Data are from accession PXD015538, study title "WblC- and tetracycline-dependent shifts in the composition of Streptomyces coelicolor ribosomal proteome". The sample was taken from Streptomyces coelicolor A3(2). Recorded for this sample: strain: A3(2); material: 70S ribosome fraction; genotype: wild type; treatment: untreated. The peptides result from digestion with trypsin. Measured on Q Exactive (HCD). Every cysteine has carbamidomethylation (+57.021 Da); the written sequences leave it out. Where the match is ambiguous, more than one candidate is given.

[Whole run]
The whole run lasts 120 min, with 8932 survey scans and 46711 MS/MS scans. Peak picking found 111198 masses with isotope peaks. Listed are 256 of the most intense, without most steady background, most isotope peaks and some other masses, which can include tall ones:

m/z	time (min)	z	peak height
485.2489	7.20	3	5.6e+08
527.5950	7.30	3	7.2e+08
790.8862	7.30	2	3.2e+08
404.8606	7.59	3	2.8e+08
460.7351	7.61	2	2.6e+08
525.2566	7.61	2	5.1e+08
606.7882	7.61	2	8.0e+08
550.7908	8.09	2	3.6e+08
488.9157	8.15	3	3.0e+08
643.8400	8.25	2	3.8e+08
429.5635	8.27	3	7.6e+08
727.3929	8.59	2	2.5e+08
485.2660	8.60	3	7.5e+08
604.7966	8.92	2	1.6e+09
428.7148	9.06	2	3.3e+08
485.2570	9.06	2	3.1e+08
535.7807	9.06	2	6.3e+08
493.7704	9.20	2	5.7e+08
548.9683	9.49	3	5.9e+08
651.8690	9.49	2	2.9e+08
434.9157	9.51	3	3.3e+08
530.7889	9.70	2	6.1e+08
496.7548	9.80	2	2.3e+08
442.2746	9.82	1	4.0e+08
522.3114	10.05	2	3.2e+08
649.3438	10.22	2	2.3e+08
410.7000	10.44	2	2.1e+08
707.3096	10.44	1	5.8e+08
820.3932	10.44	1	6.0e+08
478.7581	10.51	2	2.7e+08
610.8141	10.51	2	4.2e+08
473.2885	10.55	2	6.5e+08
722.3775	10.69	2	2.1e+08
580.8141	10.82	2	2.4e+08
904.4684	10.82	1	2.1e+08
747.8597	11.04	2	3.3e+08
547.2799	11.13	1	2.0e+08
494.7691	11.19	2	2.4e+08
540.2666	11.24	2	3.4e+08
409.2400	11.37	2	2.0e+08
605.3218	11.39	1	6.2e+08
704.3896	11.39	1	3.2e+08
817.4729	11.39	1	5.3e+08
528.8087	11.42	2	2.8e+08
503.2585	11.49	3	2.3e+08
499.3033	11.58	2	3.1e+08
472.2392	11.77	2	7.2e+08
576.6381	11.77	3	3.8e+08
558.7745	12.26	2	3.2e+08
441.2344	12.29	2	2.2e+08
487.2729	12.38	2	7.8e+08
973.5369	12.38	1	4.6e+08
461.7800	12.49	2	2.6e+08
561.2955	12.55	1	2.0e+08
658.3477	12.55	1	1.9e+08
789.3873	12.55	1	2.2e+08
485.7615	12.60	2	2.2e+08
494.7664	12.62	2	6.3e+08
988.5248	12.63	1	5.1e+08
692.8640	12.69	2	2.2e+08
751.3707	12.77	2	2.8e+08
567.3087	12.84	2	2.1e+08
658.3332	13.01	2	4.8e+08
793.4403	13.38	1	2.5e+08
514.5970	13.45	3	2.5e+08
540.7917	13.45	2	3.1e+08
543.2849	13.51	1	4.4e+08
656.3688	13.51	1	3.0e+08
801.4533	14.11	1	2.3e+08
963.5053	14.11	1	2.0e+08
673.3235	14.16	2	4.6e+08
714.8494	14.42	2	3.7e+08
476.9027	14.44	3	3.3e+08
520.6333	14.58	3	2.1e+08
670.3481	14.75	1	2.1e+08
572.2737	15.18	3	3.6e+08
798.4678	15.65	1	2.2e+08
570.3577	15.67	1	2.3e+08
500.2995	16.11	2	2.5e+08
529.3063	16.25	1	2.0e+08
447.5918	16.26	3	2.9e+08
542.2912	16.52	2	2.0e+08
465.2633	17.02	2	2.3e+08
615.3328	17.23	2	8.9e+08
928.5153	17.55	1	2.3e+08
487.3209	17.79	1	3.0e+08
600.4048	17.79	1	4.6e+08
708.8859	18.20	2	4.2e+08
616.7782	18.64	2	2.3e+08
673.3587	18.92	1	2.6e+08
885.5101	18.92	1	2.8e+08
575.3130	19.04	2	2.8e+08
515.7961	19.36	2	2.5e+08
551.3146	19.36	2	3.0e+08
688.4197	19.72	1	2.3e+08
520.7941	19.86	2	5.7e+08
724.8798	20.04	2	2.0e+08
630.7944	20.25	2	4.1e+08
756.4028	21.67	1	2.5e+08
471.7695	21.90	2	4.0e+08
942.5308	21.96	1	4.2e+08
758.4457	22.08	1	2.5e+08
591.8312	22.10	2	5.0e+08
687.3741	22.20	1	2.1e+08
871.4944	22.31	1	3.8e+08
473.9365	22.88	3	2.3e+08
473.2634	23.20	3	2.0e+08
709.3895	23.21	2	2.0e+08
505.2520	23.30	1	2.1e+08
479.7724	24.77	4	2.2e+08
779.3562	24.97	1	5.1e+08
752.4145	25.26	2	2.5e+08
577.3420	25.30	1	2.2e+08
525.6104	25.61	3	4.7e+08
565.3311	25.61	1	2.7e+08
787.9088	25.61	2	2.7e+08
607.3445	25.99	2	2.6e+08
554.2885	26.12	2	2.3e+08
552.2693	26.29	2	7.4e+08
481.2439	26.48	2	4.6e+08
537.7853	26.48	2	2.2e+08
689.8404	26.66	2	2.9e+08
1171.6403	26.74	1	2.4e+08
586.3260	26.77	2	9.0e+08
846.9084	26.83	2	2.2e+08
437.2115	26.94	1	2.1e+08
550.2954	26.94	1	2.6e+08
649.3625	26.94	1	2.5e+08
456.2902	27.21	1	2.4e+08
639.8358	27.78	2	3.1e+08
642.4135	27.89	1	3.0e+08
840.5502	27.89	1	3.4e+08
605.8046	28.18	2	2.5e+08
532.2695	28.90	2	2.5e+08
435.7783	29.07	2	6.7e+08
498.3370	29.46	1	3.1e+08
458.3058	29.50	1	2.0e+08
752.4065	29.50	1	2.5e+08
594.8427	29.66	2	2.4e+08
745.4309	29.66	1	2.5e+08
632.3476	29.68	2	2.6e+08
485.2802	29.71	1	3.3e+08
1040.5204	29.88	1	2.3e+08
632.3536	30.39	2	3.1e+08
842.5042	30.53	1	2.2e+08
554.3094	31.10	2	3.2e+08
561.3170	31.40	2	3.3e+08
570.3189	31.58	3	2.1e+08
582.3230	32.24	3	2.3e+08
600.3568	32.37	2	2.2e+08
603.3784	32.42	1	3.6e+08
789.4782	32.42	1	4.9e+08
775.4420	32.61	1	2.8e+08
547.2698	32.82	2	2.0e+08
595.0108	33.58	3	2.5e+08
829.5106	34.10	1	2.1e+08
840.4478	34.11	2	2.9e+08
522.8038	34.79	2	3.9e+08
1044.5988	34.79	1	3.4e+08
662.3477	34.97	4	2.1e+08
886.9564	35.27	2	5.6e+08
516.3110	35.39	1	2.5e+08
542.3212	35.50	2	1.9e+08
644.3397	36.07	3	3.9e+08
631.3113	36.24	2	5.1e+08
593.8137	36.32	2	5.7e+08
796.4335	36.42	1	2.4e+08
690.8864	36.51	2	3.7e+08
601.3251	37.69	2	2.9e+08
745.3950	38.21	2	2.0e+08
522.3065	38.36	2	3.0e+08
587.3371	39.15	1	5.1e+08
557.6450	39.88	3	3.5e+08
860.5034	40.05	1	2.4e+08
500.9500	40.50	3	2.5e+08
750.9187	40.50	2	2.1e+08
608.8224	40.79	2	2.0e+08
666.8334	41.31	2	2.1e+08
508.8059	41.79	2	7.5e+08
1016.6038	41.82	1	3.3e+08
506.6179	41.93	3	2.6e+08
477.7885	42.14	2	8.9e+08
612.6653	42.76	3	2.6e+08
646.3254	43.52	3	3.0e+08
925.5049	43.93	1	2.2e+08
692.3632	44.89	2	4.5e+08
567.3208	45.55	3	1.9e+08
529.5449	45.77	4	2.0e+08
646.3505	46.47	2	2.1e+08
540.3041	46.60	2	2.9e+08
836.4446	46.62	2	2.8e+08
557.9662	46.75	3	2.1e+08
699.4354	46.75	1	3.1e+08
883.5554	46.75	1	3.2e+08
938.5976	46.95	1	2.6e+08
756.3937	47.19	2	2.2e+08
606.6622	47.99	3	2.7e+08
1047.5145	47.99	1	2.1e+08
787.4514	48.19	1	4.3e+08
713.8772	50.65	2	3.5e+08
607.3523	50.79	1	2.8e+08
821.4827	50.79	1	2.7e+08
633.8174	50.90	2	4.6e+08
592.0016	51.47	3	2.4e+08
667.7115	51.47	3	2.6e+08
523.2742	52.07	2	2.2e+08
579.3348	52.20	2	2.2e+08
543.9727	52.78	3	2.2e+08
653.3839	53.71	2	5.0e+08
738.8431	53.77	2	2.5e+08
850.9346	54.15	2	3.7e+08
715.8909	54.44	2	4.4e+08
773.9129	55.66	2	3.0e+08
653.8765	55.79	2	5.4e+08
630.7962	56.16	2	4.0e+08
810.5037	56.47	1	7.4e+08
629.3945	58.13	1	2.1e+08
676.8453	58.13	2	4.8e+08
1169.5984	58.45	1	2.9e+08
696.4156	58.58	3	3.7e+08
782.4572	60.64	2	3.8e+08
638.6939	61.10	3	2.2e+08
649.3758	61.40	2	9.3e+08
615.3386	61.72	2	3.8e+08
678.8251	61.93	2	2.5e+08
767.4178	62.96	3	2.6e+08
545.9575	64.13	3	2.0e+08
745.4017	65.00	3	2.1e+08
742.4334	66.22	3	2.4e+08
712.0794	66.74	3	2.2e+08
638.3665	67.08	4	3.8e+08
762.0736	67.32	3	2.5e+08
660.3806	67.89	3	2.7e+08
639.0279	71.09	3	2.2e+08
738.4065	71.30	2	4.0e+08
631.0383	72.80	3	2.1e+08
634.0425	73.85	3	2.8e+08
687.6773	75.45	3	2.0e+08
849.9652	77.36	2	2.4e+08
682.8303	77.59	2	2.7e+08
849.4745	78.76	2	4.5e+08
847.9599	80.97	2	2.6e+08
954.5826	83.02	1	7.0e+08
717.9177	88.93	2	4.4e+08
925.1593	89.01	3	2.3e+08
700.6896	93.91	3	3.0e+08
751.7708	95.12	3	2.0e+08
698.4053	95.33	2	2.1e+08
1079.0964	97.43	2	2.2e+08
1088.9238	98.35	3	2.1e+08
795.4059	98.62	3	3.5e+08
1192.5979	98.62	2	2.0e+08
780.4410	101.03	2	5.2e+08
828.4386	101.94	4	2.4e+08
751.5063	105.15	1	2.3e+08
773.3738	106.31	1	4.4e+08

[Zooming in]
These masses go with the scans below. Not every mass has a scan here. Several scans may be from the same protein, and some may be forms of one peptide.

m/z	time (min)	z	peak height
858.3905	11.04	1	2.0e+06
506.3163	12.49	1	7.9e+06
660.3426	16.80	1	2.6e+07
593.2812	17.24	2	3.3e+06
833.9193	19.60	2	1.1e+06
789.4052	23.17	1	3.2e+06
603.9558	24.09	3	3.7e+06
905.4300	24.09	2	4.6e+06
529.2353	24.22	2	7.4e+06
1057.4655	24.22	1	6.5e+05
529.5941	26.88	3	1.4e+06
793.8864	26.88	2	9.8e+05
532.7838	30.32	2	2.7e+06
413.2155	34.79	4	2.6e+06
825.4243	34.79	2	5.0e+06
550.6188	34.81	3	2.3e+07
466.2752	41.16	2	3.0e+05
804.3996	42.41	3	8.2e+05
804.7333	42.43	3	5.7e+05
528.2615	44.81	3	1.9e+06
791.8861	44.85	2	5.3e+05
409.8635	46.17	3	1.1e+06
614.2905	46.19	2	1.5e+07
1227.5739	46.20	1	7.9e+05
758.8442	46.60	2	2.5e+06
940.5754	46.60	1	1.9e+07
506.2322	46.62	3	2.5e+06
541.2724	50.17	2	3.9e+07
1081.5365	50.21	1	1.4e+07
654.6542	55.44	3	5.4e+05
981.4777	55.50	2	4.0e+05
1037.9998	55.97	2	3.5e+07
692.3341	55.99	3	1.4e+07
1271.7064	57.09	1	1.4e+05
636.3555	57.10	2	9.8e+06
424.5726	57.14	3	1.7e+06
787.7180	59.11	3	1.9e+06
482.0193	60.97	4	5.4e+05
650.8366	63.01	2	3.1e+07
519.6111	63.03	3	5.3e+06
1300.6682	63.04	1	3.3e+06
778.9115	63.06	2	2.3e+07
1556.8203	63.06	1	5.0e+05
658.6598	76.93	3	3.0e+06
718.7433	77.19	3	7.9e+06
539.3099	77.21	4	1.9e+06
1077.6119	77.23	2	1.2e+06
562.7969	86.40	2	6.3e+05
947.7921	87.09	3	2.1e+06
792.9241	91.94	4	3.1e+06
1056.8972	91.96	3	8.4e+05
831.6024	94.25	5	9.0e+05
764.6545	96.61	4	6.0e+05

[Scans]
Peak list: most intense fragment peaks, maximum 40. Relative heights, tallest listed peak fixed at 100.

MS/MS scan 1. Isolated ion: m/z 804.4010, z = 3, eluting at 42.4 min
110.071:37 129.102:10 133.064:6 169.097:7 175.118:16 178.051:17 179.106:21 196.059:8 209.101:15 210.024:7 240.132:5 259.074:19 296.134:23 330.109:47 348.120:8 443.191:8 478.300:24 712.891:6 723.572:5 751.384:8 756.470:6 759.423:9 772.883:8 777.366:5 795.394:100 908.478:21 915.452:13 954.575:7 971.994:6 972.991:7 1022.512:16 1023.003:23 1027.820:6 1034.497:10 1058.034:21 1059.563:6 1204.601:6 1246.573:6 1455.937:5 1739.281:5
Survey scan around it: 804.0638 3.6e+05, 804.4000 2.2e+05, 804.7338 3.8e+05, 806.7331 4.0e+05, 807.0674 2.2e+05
Matches:
1. SAHATLGLDAARPDAVSAVEESSR via the M+1 peak (good, 90%)
Annotated peaks: imm(H) (110.071) | y1 (175.118) | b3 (296.134) | y15^2 (772.883) | y7 (777.366) | y18^2 (915.452) | y19^2 (971.994) | y20^2 (1022.512) | b21-NH3^2 (1023.003) | y10 (1034.497) | y21^2 (1058.034) | y12 (1246.573)

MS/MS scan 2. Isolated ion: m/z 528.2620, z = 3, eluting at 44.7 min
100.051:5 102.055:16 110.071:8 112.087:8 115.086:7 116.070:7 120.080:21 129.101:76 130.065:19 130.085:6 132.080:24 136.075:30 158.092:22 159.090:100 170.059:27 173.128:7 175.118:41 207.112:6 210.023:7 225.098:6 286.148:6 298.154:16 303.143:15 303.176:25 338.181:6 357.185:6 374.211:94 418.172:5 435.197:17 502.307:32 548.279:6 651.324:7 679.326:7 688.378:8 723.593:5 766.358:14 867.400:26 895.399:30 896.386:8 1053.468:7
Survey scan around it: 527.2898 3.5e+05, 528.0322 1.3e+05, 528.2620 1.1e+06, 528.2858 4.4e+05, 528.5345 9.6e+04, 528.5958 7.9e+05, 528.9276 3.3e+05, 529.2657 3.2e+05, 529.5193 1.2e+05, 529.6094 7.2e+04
Matches:
1. YRDLMSEWKAAGR (firm, 99%)
Annotated peaks: imm(E) (102.055) | imm(R-NH3) (112.087) | imm(Y) (136.075) | y1-NH3 (158.092) | imm(W) (159.090) | y1 (175.118) | y3-NH3 (286.148) | b2-NH3 (303.143) | y3 (303.176) | y4-NH3 (357.185) | y4 (374.211) | b3-NH3 (418.172) | b3 (435.197) | y5 (502.307) | b4 (548.279) | a5 (651.324) | b5 (679.326) | y6 (688.378) | b6 (766.358) | a7 (867.400) | b7 (895.399)

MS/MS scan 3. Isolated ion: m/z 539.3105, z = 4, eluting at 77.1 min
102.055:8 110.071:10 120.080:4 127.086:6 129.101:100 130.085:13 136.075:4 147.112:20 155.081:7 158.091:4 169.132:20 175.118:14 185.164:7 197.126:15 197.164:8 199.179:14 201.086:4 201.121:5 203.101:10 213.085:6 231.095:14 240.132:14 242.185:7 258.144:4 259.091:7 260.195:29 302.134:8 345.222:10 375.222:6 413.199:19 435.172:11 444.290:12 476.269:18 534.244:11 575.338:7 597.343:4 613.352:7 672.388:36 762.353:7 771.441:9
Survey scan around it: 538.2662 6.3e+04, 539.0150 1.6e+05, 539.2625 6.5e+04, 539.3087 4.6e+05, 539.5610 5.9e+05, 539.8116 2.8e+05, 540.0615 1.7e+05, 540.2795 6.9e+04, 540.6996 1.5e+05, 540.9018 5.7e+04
Matches:
1. LKEELVTEAEKLVPVTDLK (good, 90%)
Annotated peaks: imm(E) (102.055) | y1-H2O (129.101) | y1-NH3 (130.085) | y1 (147.112) | b2 (242.185) | y2 (260.195) | int. TEA (302.134) | y3 (375.222) | int. PVTD (413.199) | y4 (476.269) | y5 (575.338) | b5 (613.352) | y6 (672.388) | y14^2 (771.441)

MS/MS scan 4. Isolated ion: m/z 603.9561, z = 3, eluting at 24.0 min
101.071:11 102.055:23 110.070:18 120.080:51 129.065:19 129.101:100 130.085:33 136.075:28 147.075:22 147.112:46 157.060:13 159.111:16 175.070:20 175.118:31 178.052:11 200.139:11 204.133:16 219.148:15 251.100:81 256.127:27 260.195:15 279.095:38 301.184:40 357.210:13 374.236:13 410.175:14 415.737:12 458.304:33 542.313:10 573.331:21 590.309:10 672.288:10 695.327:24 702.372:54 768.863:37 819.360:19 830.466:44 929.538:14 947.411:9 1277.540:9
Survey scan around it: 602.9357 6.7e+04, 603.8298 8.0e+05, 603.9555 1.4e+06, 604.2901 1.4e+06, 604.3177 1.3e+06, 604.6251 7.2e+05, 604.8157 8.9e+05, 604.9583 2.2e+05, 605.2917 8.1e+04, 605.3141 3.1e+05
Matches:
1. SSVFAERDAEQSENLK (good, 90%)
Annotated peaks: imm(Q) (101.071) | imm(E) (102.055) | imm(F) (120.080) | y1-H2O (129.101) | y1-NH3 (130.085) | a2 (147.075) | y1 (147.112) | b2-H2O (157.060) | b2 (175.070) | b3-H2O (256.127) | y2 (260.195) | y3-NH3 (357.210) | y3 (374.236) | y5 (590.309) | y12^2 (695.327) | y13^2 (768.863)
Further peaks fit a co-eluting peptide: DYVKEDVAIR [z=2] - y1 (175.118) | b2 (279.095) | y4 (458.304) | y5 (573.331) | y6 (702.372) | y7 (830.466) | y8 (929.538)

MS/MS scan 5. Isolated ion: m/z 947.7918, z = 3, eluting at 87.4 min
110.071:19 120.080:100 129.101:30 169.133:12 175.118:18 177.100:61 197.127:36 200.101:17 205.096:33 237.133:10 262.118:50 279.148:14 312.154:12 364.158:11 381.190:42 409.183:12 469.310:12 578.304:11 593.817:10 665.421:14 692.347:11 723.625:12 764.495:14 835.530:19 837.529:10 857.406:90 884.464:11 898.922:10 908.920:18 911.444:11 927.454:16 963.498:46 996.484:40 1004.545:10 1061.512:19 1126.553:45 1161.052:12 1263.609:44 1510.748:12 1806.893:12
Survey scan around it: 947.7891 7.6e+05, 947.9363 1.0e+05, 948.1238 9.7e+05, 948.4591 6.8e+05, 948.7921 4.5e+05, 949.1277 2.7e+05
Matches:
1. GFGFIAQEGGGPDVFVHYSAINAQGFR (good, 90%)
Annotated peaks: imm(H) (110.071) | imm(F) (120.080) | y1 (175.118) | a2 (177.100) | int. AQ (200.101) | b2 (205.096) | int. VH (237.133) | b3 (262.118) | int. PDV (312.154) | a4 (381.190) | b4 (409.183) | y5 (578.304) | y6 (692.347) | y9 (963.498) | y19^2 (996.484) | y10 (1126.553) | y11 (1263.609)

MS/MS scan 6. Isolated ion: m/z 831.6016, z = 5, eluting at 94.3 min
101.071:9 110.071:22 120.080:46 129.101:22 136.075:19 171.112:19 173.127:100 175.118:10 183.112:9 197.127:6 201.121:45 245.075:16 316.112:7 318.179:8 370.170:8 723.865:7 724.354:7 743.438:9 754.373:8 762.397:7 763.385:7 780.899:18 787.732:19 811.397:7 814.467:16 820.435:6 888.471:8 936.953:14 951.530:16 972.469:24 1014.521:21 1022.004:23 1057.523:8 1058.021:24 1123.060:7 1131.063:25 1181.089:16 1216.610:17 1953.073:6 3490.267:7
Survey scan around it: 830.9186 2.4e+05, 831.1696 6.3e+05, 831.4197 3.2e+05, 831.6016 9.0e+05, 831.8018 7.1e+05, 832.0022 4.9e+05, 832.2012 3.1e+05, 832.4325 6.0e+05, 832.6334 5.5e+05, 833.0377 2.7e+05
Matches:
1. TVAGYCGKNDELDEAVAVFAVAYADRTEADHAELVGAVR via the M+1 peak (good, 85%)
2. another sequence or form (speculative, 15%)
Annotated peaks: imm(H) (110.071) | imm(F) (120.080) | imm(Y) (136.075) | int. VA (171.112) | a2 (173.127) | y1 (175.118) | b2-H2O (183.112) | b2 (201.121) | int. DE (245.075) | int. DEA (316.112) | int. AVF (318.179) | y7 (743.438) | y21^3 (754.373) | y14^2 (762.397) | y15-NH3^2 (811.397) | y8 (814.467) | y17^2 (936.953) | y9 (951.530) | y18^2 (972.469) | y19^2 (1022.004) | y20^2 (1057.523) | y20^2 isotope (1058.021) | y21^2 (1131.063)

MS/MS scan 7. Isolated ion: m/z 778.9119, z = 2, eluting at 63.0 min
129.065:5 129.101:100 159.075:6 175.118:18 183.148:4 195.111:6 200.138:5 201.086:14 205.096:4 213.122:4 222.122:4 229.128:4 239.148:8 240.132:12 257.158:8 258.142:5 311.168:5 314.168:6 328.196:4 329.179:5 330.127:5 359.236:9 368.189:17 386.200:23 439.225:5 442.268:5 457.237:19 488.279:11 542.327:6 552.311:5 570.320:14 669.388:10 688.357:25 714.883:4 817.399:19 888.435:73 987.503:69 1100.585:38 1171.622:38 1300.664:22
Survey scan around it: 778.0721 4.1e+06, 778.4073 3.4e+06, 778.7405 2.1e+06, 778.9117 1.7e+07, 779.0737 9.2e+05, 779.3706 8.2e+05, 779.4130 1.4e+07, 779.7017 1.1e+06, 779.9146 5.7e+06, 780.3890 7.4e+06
Matches:
1. GAKEALVAEAEELAR (firm, 99%)
Annotated peaks: b2 (129.065) | y1 (175.118) | int. AK (200.138) | int. EA (201.086) | y2-NH3 (229.128) | b3-H2O (239.148) | b3-NH3 (240.132) | b3 (257.158) | int. KE (258.142) | int. AKE-H2O (311.168) | int. EAL (314.168) | int. AKE (329.179) | int. EAE (330.127) | y3 (359.236) | b4-H2O (368.189) | b4 (386.200) | b5-H2O (439.225) | b5 (457.237) | y4 (488.279) | a6 (542.327) | b6-H2O (552.311) | b6 (570.320) | b7 (669.388) | y6 (688.357) | y13^2 (714.883) | y7 (817.399) | y8 (888.435) | y9 (987.503) | y10 (1100.585) | y11 (1171.622) | y12 (1300.664)

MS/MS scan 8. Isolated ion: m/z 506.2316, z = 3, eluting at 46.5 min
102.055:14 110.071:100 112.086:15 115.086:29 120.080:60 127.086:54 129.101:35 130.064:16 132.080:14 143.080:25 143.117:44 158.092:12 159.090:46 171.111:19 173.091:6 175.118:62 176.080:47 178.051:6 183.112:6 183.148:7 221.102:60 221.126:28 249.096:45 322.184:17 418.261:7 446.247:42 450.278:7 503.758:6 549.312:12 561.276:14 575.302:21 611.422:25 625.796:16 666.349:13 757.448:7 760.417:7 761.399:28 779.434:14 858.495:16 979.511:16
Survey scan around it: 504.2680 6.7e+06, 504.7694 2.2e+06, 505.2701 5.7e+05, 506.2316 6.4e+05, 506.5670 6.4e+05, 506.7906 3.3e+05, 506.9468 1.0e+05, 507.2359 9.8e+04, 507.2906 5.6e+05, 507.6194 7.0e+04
Matches:
1. EHEDDLWNRFR (firm, 99%)
Annotated peaks: a1 (102.055) | imm(H) (110.071) | imm(R-NH3) (112.086) | imm(F) (120.080) | y1-NH3 (158.092) | imm(W) (159.090) | y1 (175.118) | b2-H2O (249.096) | y2 (322.184) | y6^2 (446.247) | y7^2 (503.758) | y8^2 (561.276) | y4-NH3 (575.302) | y9^2 (625.796)

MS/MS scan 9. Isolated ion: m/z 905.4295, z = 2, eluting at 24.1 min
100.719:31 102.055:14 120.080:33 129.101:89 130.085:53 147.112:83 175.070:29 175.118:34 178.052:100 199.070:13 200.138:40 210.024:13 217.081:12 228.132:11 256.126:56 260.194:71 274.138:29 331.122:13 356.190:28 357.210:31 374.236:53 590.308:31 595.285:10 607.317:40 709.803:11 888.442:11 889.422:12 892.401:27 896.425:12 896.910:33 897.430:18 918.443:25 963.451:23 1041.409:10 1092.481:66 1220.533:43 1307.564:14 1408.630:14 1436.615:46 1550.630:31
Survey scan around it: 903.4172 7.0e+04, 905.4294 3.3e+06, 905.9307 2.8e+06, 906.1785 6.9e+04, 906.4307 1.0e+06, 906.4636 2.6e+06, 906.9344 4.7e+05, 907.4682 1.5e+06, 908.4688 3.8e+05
The same neutral mass as scan 4, in a different charge state and at about the same time. Shared peaks include that scan's b2, y1, y2, y3 and y5.
Matches:
1. SSVFAERDAEQSENLK (firm, 99%)
Annotated peaks: imm(E) (102.055) | imm(F) (120.080) | y1-H2O (129.101) | y1-NH3 (130.085) | y1 (147.112) | b2 (175.070) | int. SE-H2O (199.070) | int. NL-CO (200.138) | int. SE (217.081) | int. NL (228.132) | b3-H2O (256.126) | y2 (260.194) | b3 (274.138) | int. SEN (331.122) | y3-NH3 (357.210) | y3 (374.236) | y5 (590.308) | y10^2 (595.285) | b13-H2O^2 (709.803) | b8 (892.401) | parent-H2O^2 (896.425) | parent-NH3^2 (896.910) | y8 (918.443) | b9 (963.451) | b10 (1092.481) | b11 (1220.533) | b12 (1307.564) | b13 (1436.615)

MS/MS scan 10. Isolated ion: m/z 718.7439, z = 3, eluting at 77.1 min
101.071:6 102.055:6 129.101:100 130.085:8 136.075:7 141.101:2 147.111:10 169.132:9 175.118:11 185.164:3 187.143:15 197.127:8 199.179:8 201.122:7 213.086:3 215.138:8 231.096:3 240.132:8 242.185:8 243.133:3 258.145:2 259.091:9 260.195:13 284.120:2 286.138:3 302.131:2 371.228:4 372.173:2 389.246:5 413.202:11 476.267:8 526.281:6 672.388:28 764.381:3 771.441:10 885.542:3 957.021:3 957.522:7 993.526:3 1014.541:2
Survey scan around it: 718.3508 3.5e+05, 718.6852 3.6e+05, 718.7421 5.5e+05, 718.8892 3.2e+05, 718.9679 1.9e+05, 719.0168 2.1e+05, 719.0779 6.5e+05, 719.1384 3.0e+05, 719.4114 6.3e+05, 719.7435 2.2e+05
The same neutral mass as scan 3, in a different charge state and at about the same time. The peaks in common include scan 3's b2, y1, y2, y4, y6 and y14^2.
Matches:
1. LKEELVTEAEKLVPVTDLK (good, 90%)
Annotated peaks: imm(E) (102.055) | y1-H2O (129.101) | y1-NH3 (130.085) | y1 (147.111) | b2 (242.185) | y2 (260.195) | int. TEA-H2O (284.120) | int. TEA (302.131) | b3 (371.228) | int. EEL (372.173) | int. PVTD (413.202) | y4 (476.267) | int. PVTDL (526.281) | y6 (672.388) | y14^2 (771.441) | y17^2 (957.021)

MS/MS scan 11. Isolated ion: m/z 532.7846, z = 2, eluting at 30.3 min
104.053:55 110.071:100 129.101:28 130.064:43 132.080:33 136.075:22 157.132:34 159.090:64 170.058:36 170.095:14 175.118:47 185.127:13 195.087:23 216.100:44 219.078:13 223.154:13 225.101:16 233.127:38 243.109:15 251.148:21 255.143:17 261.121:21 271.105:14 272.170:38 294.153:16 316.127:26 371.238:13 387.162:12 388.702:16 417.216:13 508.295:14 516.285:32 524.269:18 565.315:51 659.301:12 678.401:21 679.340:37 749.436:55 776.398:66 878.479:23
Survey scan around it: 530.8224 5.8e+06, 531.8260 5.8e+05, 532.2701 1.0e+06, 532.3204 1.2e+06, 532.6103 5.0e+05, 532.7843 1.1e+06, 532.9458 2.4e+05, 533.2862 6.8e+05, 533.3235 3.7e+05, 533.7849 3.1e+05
Matches:
1. WEAIGHVPR (firm, 99%)
Annotated peaks: imm(H) (110.071) | int. AI-CO (157.132) | imm(W) (159.090) | y1 (175.118) | int. AI (185.127) | int. GH (195.087) | y2-NH3 (255.143) | y2 (272.170) | int. GHV (294.153) | b2 (316.127) | y3 (371.238) | b3 (387.162) | y4 (508.295) | parent-NH3^2 (524.269) | y5 (565.315) | y6 (678.401) | y7 (749.436) | y8 (878.479)

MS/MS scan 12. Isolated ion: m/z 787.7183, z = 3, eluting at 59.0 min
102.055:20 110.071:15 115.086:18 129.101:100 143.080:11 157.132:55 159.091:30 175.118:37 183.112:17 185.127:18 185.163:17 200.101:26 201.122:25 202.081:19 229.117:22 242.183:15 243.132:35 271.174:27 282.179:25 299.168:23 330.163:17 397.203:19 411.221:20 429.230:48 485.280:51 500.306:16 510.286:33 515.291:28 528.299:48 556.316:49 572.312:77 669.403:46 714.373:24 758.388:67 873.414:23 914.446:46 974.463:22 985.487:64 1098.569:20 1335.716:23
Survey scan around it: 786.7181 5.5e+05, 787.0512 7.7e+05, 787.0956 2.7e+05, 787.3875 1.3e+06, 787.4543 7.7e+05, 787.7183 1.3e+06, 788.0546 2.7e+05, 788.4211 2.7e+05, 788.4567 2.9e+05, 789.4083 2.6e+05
Matches:
1. ERLVSEAEALSNSTDWGPTAAR via the M+1 peak (good, 90%)
Annotated peaks: a1 (102.055) | imm(W) (159.091) | y1 (175.118) | int. LVSE (429.230) | y5 (515.291) | y6 (572.312) | b6 (714.373) | y7 (758.388) | y8 (873.414) | b8 (914.446) | y9 (974.463) | b9 (985.487) | b10 (1098.569)

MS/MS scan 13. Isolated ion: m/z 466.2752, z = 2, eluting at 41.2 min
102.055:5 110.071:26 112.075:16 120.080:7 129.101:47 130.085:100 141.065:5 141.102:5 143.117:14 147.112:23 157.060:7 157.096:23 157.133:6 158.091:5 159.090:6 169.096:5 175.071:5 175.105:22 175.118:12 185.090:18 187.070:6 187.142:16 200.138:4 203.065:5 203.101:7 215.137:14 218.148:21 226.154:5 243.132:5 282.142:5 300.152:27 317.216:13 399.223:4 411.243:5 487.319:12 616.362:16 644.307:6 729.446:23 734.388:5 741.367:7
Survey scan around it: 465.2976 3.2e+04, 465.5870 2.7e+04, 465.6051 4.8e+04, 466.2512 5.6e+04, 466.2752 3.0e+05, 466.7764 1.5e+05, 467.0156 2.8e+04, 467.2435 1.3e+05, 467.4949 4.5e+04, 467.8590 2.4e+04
Matches:
1. TTLEGLVAK (firm, 99%)
Annotated peaks: imm(E) (102.055) | y1-H2O (129.101) | y1-NH3 (130.085) | y1 (147.112) | a2 (175.105) | b2-H2O (185.090) | int. EG (187.070) | int. TL-CO (187.142) | y2-H2O (200.138) | b2 (203.101) | int. TL (215.137) | y2 (218.148) | int. LE (243.132) | int. LEG-H2O (282.142) | int. LEG (300.152) | y3 (317.216) | int. EGLV (399.223) | y5 (487.319) | y6 (616.362) | y7 (729.446)

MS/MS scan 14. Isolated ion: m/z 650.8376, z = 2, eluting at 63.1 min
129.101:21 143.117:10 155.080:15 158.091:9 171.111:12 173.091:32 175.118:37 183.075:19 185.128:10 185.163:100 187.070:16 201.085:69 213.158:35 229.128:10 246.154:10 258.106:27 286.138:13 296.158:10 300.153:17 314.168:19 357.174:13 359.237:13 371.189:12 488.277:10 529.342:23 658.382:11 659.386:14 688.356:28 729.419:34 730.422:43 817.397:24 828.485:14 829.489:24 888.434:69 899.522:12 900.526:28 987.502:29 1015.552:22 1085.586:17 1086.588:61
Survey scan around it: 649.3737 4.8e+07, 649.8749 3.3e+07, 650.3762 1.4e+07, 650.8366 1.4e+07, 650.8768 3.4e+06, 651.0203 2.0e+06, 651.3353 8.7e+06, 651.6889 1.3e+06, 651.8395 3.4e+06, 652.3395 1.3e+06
Against scan 7, the neutral mass is about 256.15 Da lighter. Recurring here: scan 7's y1, y3, y4, y6, y7, y8 and y9. Moved by the same mass: that scan's b5 to 201.085 (b2 here), b6 to 314.168 (b3 here).
Matches:
1. EALVAEAEELAR (firm, 99%)
Annotated peaks: y1-NH3 (158.091) | a2 (173.091) | y1 (175.118) | b2-H2O (183.075) | b2 (201.085) | y2-NH3 (229.128) | y2 (246.154) | b3-H2O (296.158) | int. VAE (300.153) | b3 (314.168) | y3 (359.237) | int. VAEA (371.189) | y4 (488.277) | y6 (688.356) | y7 (817.397) | y8 (888.434) | y9 (987.502)
Further peaks fit a co-eluting peptide: VIADAVAEGLIAR [z=2] - b2 (213.158) | y5 (529.342) | y6 (658.382) | y7 (729.419) | y8 (828.485) | y9 (899.522) | y11 (1085.586)

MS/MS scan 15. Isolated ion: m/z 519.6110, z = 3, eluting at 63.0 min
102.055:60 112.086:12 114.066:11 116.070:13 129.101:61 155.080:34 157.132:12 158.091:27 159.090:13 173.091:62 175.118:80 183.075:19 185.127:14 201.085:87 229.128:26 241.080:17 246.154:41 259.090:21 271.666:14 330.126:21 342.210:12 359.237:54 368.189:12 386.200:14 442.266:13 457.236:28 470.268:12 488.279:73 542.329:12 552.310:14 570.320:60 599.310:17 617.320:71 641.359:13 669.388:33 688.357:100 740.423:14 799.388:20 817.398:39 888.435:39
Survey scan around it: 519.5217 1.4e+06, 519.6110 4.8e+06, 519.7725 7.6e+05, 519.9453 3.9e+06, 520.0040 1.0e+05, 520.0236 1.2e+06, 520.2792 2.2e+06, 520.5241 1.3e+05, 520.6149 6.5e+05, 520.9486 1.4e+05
The same neutral mass as scan 7, at another charge and at about the same time. Shared peaks include scan 7's b6, b7, y1, y3, y4, y6, y7 and y8.
Matches:
1. GAKEALVAEAEELAR (firm, 99%)
Annotated peaks: imm(E) (102.055) | imm(R-NH3) (112.086) | int. AL-CO (157.132) | y1-NH3 (158.091) | int. EA-CO (173.091) | y1 (175.118) | int. EA-H2O (183.075) | int. AL (185.127) | int. EA (201.085) | y2-NH3 (229.128) | int. EE-H2O (241.080) | y2 (246.154) | int. EE (259.090) | int. EAE (330.126) | y3-NH3 (342.210) | y3 (359.237) | b4-H2O (368.189) | b4 (386.200) | int. KEAL (442.266) | b5 (457.236) | y4-H2O (470.268) | y4 (488.279) | a6 (542.329) | b6-H2O (552.310) | b6 (570.320) | y5-H2O (599.310) | y5 (617.320) | b7 (669.388) | y6 (688.357) | b8 (740.423) | y7-H2O (799.388) | y7 (817.398) | y8 (888.435)

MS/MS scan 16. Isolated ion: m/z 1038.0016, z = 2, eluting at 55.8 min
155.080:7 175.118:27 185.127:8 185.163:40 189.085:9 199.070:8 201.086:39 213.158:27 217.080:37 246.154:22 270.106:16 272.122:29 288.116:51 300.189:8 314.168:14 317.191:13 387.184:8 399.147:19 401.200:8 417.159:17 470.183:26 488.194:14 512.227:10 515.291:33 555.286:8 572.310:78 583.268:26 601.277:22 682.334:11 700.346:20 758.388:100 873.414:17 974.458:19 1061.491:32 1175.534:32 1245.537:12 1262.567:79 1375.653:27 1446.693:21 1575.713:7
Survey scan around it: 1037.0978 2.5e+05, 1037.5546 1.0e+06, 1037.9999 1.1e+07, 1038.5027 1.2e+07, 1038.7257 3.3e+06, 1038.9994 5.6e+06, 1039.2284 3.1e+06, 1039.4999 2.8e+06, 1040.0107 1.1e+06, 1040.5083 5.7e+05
Matches:
1. LVSEAEALSNSTDWGPTAAR (firm, 99%)
Annotated peaks: int. GP (155.080) | y1 (175.118) | int. AL (185.127) | a2 (185.163) | int. ST (189.085) | int. SE-H2O (199.070) | int. EA (201.086) | b2 (213.158) | int. SE (217.080) | y2 (246.154) | int. SEA-H2O (270.106) | int. AEA (272.122) | int. SEA (288.116) | b3 (300.189) | int. EAL (314.168) | y3 (317.191) | int. VSEA (387.184) | int. EALS (401.200) | int. SEAE (417.159) | y5 (515.291) | y6-NH3 (555.286) | y6 (572.310) | b7-H2O (682.334) | b7 (700.346) | y7 (758.388) | y8 (873.414) | y9 (974.458) | y10 (1061.491) | y11 (1175.534) | y12-NH3 (1245.537) | y12 (1262.567) | y13 (1375.653) | y14 (1446.693) | y15 (1575.713)

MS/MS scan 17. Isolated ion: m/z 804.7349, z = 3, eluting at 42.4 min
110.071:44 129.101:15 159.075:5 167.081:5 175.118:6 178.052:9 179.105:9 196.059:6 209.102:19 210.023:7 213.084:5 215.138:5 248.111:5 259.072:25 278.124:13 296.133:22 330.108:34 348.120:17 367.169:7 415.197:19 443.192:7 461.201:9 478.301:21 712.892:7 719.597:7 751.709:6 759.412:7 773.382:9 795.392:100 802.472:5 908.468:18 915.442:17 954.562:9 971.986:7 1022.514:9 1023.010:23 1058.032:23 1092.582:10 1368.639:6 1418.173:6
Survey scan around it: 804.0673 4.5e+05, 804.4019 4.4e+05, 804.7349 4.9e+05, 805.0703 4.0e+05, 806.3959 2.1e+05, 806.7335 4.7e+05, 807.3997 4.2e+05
Matches:
1. SAHATLGLDAARPDAVSAVEESSR via the M+2 peak (good, 90%)
Annotated peaks: imm(H) (110.071) | b2 (159.075) | y1 (175.118) | b3-H2O (278.124) | b3 (296.133) | b4 (367.169) | y4-NH3 (461.201) | y18^2 (915.442) | y19^2 (971.986) | y20^2 (1022.514) | y20^2 isotope (1023.010) | y21^2 (1058.032)

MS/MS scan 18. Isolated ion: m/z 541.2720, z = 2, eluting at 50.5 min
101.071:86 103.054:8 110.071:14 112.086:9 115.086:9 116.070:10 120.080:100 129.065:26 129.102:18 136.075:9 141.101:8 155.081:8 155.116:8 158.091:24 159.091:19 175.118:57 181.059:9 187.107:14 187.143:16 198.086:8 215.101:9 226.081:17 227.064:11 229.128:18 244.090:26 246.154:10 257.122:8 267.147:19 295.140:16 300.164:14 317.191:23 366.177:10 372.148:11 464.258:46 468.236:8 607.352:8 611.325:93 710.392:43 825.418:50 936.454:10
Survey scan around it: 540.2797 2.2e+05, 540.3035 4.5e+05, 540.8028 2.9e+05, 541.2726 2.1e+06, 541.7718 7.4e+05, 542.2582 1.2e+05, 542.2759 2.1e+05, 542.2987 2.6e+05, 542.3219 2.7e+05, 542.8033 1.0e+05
Matches:
1. GAQDVFFAAR (firm, 99%)
Annotated peaks: a2 (101.071) | imm(R-NH3) (112.086) | imm(F) (120.080) | b2 (129.065) | y1-NH3 (158.091) | y1 (175.118) | int. DV-CO (187.107) | int. DV (215.101) | a3 (229.128) | int. QD (244.090) | y2 (246.154) | b3 (257.122) | int. FF-CO (267.147) | int. FF (295.140) | y3-NH3 (300.164) | y3 (317.191) | int. FFA (366.177) | b4 (372.148) | y4 (464.258) | y8-H2O^2 (468.236) | y5 (611.325) | y6 (710.392) | y7 (825.418) | y8-NH3 (936.454)

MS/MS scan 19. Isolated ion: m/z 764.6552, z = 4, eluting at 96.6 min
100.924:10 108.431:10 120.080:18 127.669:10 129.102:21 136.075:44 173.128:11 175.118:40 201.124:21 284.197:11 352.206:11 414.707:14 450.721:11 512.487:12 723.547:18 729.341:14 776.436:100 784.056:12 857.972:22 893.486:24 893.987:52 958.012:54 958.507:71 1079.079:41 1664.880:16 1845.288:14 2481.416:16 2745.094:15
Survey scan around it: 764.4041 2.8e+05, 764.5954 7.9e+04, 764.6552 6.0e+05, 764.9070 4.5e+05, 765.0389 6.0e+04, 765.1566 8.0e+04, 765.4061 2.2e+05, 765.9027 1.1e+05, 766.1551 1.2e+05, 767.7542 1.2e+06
Matches:
1. VTDAEAAAVAGALEAYPATLSEDRLPLLAR via the M+1 peak (tentative, 60%)
2. another sequence or form (tentative, 40%)
Annotated peaks: imm(Y) (136.075) | a2 (173.128) | y1 (175.118) | b2 (201.124) | b8 (729.341) | y14^2 (776.436) | y15^2 (857.972) | y16^2 (893.486) | y16^2 isotope (893.987) | y17^2 (958.012) | y17^2 isotope (958.507)

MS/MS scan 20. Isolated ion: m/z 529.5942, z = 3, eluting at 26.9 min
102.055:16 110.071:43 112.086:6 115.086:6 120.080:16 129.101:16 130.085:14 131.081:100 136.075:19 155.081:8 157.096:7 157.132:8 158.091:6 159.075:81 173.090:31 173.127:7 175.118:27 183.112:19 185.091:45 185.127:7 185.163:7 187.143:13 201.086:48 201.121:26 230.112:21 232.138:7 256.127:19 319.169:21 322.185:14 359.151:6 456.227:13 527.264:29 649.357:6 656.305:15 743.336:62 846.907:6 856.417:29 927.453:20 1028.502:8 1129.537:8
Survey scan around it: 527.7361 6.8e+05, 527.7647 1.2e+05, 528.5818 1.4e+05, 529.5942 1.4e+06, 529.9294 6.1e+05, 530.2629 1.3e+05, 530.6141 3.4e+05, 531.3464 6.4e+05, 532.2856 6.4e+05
Matches:
1. SAAEVTTALSEAHSGR (firm, 99%)
Annotated peaks: imm(E) (102.055) | imm(H) (110.071) | imm(R-NH3) (112.086) | a2 (131.081) | int. TA-H2O (155.081) | int. AL-CO (157.132) | y1-NH3 (158.091) | b2 (159.075) | int. TA (173.090) | int. VT-CO (173.127) | y1 (175.118) | int. VT-H2O (183.112) | int. AL (185.127) | int. AE (201.086) | int. VT (201.121) | b3 (230.112) | y2 (232.138) | y3 (319.169) | b4 (359.151) | y4 (456.227) | y5 (527.264) | y6 (656.305) | y7 (743.336) | y8 (856.417) | y9 (927.453) | y10 (1028.502)

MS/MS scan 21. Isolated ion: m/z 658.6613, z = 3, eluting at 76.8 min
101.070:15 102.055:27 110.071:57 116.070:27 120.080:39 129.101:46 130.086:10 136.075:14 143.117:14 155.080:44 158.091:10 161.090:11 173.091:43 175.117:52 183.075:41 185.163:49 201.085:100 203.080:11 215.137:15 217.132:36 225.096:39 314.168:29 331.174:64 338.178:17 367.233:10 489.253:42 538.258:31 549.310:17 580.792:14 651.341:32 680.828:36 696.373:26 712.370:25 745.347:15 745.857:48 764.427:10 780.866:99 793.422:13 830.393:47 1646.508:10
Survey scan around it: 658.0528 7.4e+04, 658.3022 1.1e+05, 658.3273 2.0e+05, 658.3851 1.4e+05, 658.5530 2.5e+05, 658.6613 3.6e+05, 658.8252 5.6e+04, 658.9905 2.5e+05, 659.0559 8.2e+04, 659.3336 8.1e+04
Matches:
1. EALVAEAEELARSDQWR via the M+1 peak (firm, 99%)
Annotated peaks: imm(Q) (101.070) | a1 (102.055) | y1-NH3 (158.091) | a2 (173.091) | y1 (175.117) | b2-H2O (183.075) | b2 (201.085) | b3 (314.168) | y3 (489.253) | y9^2 (580.792) | y11^2 (680.828) | y12^2 (745.347) | y13^2 (780.866) | y14^2 (830.393)

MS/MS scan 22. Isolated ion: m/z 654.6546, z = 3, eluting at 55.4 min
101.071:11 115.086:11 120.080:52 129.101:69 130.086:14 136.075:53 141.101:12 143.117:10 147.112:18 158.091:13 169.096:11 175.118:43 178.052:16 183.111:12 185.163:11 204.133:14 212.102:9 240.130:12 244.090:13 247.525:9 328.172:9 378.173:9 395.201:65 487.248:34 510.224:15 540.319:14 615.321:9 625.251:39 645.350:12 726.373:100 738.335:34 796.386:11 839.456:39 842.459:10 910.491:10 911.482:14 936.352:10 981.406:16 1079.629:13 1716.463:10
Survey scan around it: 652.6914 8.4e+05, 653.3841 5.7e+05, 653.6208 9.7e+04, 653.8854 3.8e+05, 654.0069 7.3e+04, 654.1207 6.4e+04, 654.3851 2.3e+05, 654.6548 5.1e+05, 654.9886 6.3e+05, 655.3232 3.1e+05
Matches:
1. KGSVDPAALAADQLDDYGR (firm, 99%)
Annotated peaks: imm(Q) (101.071) | imm(Y) (136.075) | y1-NH3 (158.091) | b2-NH3 (169.096) | y1 (175.118) | int. PAA (240.130) | int. DQ (244.090) | b7^2 (328.172) | y3-NH3 (378.173) | y3 (395.201) | b5 (487.248) | y4 (510.224) | y5 (625.251) | b8 (726.373) | y6 (738.335) | b9 (839.456) | b10 (910.491)

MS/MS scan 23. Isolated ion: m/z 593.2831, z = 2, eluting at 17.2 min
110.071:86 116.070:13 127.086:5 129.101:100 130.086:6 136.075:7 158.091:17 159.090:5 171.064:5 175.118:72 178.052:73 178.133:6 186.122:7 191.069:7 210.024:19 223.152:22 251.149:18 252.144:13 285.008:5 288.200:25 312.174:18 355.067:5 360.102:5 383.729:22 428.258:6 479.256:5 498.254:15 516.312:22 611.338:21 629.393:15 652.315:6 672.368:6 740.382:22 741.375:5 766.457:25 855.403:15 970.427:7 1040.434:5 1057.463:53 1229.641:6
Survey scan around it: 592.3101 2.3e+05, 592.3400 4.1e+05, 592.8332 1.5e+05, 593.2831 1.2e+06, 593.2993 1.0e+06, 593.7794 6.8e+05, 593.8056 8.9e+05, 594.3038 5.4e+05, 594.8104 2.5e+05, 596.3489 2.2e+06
Matches:
1. KSDDELWHR (firm, 99%)
Annotated peaks: imm(H) (110.071) | y1-NH3 (158.091) | imm(W) (159.090) | y1 (175.118) | y2 (312.174) | int. DDE (360.102) | y3 (498.254) | y4 (611.338) | y5 (740.382) | y6 (855.403) | y7 (970.427) | y8-NH3 (1040.434) | y8 (1057.463)

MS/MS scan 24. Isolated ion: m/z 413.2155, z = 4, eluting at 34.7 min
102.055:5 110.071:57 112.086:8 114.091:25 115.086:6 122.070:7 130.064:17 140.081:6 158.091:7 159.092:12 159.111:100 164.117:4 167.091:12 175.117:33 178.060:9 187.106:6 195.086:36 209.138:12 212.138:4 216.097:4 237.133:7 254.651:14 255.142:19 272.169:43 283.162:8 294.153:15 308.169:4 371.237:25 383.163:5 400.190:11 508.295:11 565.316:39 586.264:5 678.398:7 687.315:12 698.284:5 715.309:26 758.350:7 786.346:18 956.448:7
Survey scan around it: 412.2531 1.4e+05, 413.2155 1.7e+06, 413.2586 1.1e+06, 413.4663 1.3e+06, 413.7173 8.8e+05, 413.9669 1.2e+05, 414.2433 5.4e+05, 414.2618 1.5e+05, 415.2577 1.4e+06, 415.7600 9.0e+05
Against scan 11, the neutral mass is about 585.28 Da heavier. Shared peaks include scan 11's y1, y2, y3, y4, y5 and y6.
Matches:
1. SVNERWEAIGHVPR (firm, 99%)
Annotated peaks: imm(E) (102.055) | imm(H) (110.071) | imm(R-NH3) (112.086) | y1-NH3 (158.091) | imm(W) (159.092) | a2 (159.111) | int. GH-CO (167.091) | y1 (175.117) | b2 (187.106) | int. GH (195.086) | int. HV-CO (209.138) | int. HV (237.133) | y4^2 (254.651) | y2-NH3 (255.142) | y2 (272.169) | y5^2 (283.162) | int. GHV (294.153) | int. IGH (308.169) | y3 (371.237) | int. NER (400.190) | y4 (508.295) | y5 (565.316) | int. NERW (586.264) | y6 (678.398)

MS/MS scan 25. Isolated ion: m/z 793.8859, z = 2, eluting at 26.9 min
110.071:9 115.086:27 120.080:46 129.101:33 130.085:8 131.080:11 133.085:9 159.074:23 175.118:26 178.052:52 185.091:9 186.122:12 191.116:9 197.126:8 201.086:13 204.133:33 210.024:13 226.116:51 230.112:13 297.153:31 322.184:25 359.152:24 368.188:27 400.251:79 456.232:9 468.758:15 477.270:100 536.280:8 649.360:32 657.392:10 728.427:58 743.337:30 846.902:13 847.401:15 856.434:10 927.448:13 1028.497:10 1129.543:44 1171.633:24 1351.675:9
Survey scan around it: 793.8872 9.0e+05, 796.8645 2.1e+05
The same neutral mass as scan 20, at another charge and at about the same time. The peaks in common include that scan's b3, b4, y1, y4, y7, y8, y9 and y10.
Matches:
1. SAAEVTTALSEAHSGR (firm, 99%)
Annotated peaks: imm(H) (110.071) | a2 (131.080) | b2 (159.074) | y1 (175.118) | b3 (230.112) | b4 (359.152) | y4 (456.232) | y7 (743.337) | y8 (856.434) | y9 (927.448) | y10 (1028.497) | y11 (1129.543)

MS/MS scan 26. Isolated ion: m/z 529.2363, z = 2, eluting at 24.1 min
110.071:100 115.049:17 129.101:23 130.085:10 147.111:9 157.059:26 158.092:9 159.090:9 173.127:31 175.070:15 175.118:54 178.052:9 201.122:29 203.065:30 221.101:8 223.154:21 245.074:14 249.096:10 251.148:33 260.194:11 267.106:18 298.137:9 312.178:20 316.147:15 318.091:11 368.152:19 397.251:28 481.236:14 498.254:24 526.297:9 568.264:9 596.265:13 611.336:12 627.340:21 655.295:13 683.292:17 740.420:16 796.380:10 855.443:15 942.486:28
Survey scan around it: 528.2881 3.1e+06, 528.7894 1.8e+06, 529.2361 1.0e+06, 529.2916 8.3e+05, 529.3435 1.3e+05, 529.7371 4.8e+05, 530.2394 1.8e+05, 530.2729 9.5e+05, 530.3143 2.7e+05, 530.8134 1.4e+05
Against scan 23, the neutral mass is about 128.09 Da lighter. The peaks in common include scan 23's y1, y2, y3 and y4.
Matches:
1. SDDELWHR (firm, 99%)
Annotated peaks: imm(H) (110.071) | y1-NH3 (158.092) | imm(W) (159.090) | a2 (175.070) | y1 (175.118) | b2 (203.065) | y2 (312.178) | b3 (318.091) | y3 (498.254) | y4 (611.336)
Further peaks fit a co-eluting peptide: ISDLTEHLK [z=2] - y1 (147.111) | b2 (201.122) | y2 (260.194) | b3 (316.147) | y3 (397.251) | y4 (526.297) | y5 (627.340) | y6 (740.420) | b7 (796.380) | y8 (942.486)

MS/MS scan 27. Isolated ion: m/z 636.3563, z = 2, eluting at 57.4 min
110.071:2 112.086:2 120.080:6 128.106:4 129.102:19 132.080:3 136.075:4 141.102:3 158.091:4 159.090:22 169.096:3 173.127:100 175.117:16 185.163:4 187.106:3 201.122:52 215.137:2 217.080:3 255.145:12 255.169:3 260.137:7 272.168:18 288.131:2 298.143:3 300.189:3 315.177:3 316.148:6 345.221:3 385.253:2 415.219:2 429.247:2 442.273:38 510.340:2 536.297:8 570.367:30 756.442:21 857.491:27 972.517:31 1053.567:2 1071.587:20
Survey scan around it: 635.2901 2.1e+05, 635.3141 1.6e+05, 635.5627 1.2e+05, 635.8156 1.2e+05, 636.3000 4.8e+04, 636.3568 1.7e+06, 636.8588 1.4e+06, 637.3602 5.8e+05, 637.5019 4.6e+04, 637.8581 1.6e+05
Matches:
1. SLVDTWKGLPR (firm, 99%)
Annotated peaks: imm(R-NH3) (112.086) | y1-NH3 (158.091) | imm(W) (159.090) | a2 (173.127) | y1 (175.117) | b2 (201.122) | int. DT (217.080) | y2-NH3 (255.145) | int. TW-CO (260.137) | y2 (272.168) | int. TW (288.131) | b3 (300.189) | int. WK (315.177) | int. VDT (316.148) | y3 (385.253) | b4 (415.219) | y7^2 (429.247) | y4 (442.273) | y9^2 (536.297) | y5 (570.367) | y6 (756.442) | y7 (857.491) | y8 (972.517) | y9-H2O (1053.567) | y9 (1071.587)

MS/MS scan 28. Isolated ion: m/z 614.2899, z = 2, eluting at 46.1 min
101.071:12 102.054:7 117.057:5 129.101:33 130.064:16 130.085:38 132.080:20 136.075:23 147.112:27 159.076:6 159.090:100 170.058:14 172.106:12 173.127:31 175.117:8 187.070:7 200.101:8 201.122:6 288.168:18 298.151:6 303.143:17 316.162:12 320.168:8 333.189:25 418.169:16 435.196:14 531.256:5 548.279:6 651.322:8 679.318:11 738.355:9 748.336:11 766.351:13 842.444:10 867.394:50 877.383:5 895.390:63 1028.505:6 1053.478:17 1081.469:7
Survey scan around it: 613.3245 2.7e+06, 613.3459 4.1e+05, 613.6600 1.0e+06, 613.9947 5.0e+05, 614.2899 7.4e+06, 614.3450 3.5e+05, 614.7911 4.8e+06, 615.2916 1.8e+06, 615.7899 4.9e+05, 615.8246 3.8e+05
Against scan 2, the neutral mass is about 355.20 Da lighter. Recurring here: scan 2's b3, b4, b5, b6 and b7. Moved by the same mass: scan 2's y5 to 147.112 (y1 here).
Matches:
1. YRDLMSEWK (firm, 99%)
Annotated peaks: imm(E) (102.054) | y1-H2O (129.101) | y1-NH3 (130.085) | imm(Y) (136.075) | y1 (147.112) | imm(W) (159.090) | b2-NH3 (303.143) | y2-NH3 (316.162) | b2 (320.168) | y2 (333.189) | b3-NH3 (418.169) | b3 (435.196) | b4-NH3 (531.256) | b4 (548.279) | a5 (651.322) | b5 (679.318) | a6 (738.355) | b6-H2O (748.336) | b6 (766.351) | a7 (867.394) | b7-H2O (877.383) | b7 (895.390) | a8 (1053.478) | b8 (1081.469)

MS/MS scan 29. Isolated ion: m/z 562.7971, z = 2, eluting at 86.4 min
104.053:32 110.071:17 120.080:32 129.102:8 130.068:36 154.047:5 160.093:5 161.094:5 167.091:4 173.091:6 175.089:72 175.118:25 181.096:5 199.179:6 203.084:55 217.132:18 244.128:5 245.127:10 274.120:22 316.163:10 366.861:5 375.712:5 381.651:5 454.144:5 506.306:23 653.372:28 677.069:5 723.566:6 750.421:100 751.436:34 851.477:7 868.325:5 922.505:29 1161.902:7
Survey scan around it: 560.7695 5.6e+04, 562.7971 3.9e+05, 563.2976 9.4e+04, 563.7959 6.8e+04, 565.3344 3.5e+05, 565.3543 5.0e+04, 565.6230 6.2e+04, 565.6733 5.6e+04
Matches:
1. MAATPFAFLR (firm, 99%)
Annotated peaks: imm(M) (104.053) | imm(F) (120.080) | int. AT (173.091) | a2 (175.089) | y1 (175.118) | b2 (203.084) | int. PF-CO (217.132) | int. AAT (244.128) | int. PF (245.127) | b3 (274.120) | int. PFA (316.163) | y6^2 (375.712) | y4 (506.306) | y5 (653.372) | y6 (750.421) | y7 (851.477) | y8 (922.505)

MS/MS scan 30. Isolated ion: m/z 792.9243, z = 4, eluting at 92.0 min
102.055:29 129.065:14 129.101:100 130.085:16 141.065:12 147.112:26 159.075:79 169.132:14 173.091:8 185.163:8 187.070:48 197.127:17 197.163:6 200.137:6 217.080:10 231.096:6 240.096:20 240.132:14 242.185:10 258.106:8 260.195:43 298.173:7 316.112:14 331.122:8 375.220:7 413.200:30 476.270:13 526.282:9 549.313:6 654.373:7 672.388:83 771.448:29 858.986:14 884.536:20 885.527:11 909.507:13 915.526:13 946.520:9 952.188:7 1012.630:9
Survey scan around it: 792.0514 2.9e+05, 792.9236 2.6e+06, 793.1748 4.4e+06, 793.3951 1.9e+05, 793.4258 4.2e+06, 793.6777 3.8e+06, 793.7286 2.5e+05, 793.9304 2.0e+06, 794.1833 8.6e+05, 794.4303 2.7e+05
Compared with scan 3, the neutral mass is about 1014.46 Da heavier. Recurring here: scan 3's y1, y2, y3, y4 and y6.
Matches:
1. DAEQSENLKLKEELVTEAEKLVPVTDLK (good, 90%)
Annotated peaks: imm(E) (102.055) | y1-H2O (129.101) | y1-NH3 (130.085) | y1 (147.112) | a2 (159.075) | int. VP-CO (169.132) | b2 (187.070) | int. VP (197.127) | int. SE (217.080) | int. TE (231.096) | int. EQ-H2O (240.096) | y2-H2O (242.185) | int. EQ (258.106) | y2 (260.195) | int. PVT (298.173) | b3 (316.112) | int. SEN (331.122) | y3 (375.220) | int. PVTD (413.200) | y4 (476.270) | int. PVTDL (526.282) | y6-H2O (654.373) | y6 (672.388) | y7 (771.448) | y8 (884.536) | y9 (1012.630)

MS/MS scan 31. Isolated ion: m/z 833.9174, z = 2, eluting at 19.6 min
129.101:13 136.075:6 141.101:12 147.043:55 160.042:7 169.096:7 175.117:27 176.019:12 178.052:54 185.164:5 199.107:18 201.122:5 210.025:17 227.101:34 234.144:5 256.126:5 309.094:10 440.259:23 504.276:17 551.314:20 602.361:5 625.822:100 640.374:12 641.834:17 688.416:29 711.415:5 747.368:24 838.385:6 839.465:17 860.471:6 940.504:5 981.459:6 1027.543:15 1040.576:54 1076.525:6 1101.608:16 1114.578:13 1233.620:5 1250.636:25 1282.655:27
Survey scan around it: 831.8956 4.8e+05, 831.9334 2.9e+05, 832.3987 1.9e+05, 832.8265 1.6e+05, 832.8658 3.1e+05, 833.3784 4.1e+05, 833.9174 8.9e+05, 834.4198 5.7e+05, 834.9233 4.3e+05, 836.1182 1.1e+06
Matches:
1. SAPEPASSTGAATVPAPR (firm, 99%)
Annotated peaks: y1 (175.117) | b3 (256.126) | y4 (440.259) | y6 (640.374) | y14^2 (641.834) | y7 (711.415) | y9 (839.465) | y10 (940.504) | y11 (1027.543) | y12 (1114.578) | y14 (1282.655)

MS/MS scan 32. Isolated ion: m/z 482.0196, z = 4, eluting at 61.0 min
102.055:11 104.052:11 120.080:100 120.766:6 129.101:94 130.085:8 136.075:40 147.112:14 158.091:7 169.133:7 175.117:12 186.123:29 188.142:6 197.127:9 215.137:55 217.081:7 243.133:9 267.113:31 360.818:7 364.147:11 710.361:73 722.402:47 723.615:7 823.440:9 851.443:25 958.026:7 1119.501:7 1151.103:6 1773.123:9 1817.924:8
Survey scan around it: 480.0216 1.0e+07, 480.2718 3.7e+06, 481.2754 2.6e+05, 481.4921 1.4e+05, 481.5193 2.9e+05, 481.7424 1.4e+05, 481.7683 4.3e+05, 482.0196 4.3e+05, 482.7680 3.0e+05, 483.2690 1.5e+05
Matches: no confident match

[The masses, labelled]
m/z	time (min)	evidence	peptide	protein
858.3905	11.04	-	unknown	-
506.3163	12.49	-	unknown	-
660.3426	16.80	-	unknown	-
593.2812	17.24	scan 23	KSDDELWHR	DUF349 domain-containing protein (Q8CK26)
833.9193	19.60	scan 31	SAPEPASSTGAATVPAPR	Regulatory protein (Q9RJN6)
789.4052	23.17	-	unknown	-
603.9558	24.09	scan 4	SSVFAERDAEQSENLK	DUF349 domain-containing protein (Q8CK26)
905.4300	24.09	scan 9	SSVFAERDAEQSENLK	DUF349 domain-containing protein (Q8CK26)
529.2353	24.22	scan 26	SDDELWHR	DUF349 domain-containing protein (Q8CK26)
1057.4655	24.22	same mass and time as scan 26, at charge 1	SDDELWHR	DUF349 domain-containing protein (Q8CK26)
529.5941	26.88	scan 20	SAAEVTTALSEAHSGR	Regulatory protein (Q9RJN6)
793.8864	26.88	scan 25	SAAEVTTALSEAHSGR	Regulatory protein (Q9RJN6)
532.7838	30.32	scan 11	WEAIGHVPR	DUF349 domain-containing protein (Q8CK26)
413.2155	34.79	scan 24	SVNERWEAIGHVPR	DUF349 domain-containing protein (Q8CK26)
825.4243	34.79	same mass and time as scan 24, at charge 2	SVNERWEAIGHVPR	DUF349 domain-containing protein (Q8CK26)
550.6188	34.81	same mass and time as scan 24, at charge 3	SVNERWEAIGHVPR	DUF349 domain-containing protein (Q8CK26)
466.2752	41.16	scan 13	TTLEGLVAK	Regulatory protein (Q9RJN6)
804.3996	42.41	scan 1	SAHATLGLDAARPDAVSAVEESSR via the M+1 peak	DUF2252 domain-containing protein (Q9XA23)
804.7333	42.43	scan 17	SAHATLGLDAARPDAVSAVEESSR via the M+2 peak	DUF2252 domain-containing protein (Q9XA23)
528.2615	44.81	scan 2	YRDLMSEWKAAGR	DUF349 domain-containing protein (Q8CK26)
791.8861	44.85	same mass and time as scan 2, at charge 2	YRDLMSEWKAAGR	DUF349 domain-containing protein (Q8CK26)
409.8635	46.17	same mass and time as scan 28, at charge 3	YRDLMSEWK	DUF349 domain-containing protein (Q8CK26)
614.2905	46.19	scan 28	YRDLMSEWK	DUF349 domain-containing protein (Q8CK26)
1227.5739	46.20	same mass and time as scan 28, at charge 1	YRDLMSEWK	DUF349 domain-containing protein (Q8CK26)
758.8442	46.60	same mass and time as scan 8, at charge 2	EHEDDLWNRFR	DUF349 domain-containing protein (Q8CK26)
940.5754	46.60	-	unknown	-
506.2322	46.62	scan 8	EHEDDLWNRFR	DUF349 domain-containing protein (Q8CK26)
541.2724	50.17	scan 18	GAQDVFFAAR	DUF349 domain-containing protein (Q8CK26)
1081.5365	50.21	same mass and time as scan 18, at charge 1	GAQDVFFAAR	DUF349 domain-containing protein (Q8CK26)
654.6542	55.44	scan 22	KGSVDPAALAADQLDDYGR	DUF2252 domain-containing protein (Q9XA23)
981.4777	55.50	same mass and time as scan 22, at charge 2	KGSVDPAALAADQLDDYGR	DUF2252 domain-containing protein (Q9XA23)
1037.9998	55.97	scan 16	LVSEAEALSNSTDWGPTAAR	DUF349 domain-containing protein (Q8CK26)
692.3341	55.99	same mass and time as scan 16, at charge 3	LVSEAEALSNSTDWGPTAAR	DUF349 domain-containing protein (Q8CK26)
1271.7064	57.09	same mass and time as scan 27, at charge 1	SLVDTWKGLPR	DUF349 domain-containing protein (Q8CK26)
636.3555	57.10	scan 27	SLVDTWKGLPR	DUF349 domain-containing protein (Q8CK26)
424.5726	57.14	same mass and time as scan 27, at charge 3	SLVDTWKGLPR	DUF349 domain-containing protein (Q8CK26)
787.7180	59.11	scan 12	ERLVSEAEALSNSTDWGPTAAR via the M+1 peak	DUF349 domain-containing protein (Q8CK26)
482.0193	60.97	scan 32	unknown	-
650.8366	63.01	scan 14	EALVAEAEELAR	DUF349 domain-containing protein (Q8CK26)
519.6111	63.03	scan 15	GAKEALVAEAEELAR	DUF349 domain-containing protein (Q8CK26)
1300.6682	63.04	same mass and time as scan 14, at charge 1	EALVAEAEELAR	DUF349 domain-containing protein (Q8CK26)
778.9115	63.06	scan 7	GAKEALVAEAEELAR	DUF349 domain-containing protein (Q8CK26)
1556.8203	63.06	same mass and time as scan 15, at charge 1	GAKEALVAEAEELAR	DUF349 domain-containing protein (Q8CK26)
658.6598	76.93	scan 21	EALVAEAEELARSDQWR via the M+1 peak	DUF349 domain-containing protein (Q8CK26)
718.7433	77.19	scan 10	LKEELVTEAEKLVPVTDLK	DUF349 domain-containing protein (Q8CK26)
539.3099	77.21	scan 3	LKEELVTEAEKLVPVTDLK	DUF349 domain-containing protein (Q8CK26)
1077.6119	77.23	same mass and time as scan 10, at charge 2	LKEELVTEAEKLVPVTDLK	DUF349 domain-containing protein (Q8CK26)
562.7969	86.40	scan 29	MAATPFAFLR	DUF2252 domain-containing protein (Q9XA23)
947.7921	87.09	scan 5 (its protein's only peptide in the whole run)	GFGFIAQEGGGPDVFVHYSAINAQGFR	scoF2 (rests on one peptide)
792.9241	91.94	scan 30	DAEQSENLKLKEELVTEAEKLVPVTDLK	DUF349 domain-containing protein (Q8CK26)
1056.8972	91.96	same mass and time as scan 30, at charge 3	DAEQSENLKLKEELVTEAEKLVPVTDLK	DUF349 domain-containing protein (Q8CK26)
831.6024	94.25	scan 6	TVAGYCGKNDELDEAVAVFAVAYADRTEADHAELVGAVR via the M+1 peak	DUF2252 domain-containing protein (Q9XA23)
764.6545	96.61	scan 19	VTDAEAAAVAGALEAYPATLSEDRLPLLAR via the M+1 peak (uncertain)	DUF2252 domain-containing protein (Q9XA23), if the peptide is right

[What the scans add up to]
- Scans 1, 6, 17, 22 and 29: 4 peptides of DUF2252 domain-containing protein (SCO3841, Q9XA23). These scans cover residues 81-104, 118-127, 425-443 and 461-499 of its 509 residues. Scan 19 may belong here too.
- Scans 2, 3, 4, 7, 8, 9, 10, 11, 12, 14, 15, 16, 18, 21, 23, 24, 26, 27, 28 and 30: 17 peptides of DUF349 domain-containing protein (SCO1511, Q8CK26). These scans cover residues 123-142, 150-160, 164-172, 203-237, 241-296 and 304-317 of its 355 residues.
- Scans 13, 20, 25 and 31: 3 peptides of Regulatory protein (SCO0608, Q9RJN6). These scans cover residues 71-88, 221-236 and 245-253 of its 292 residues.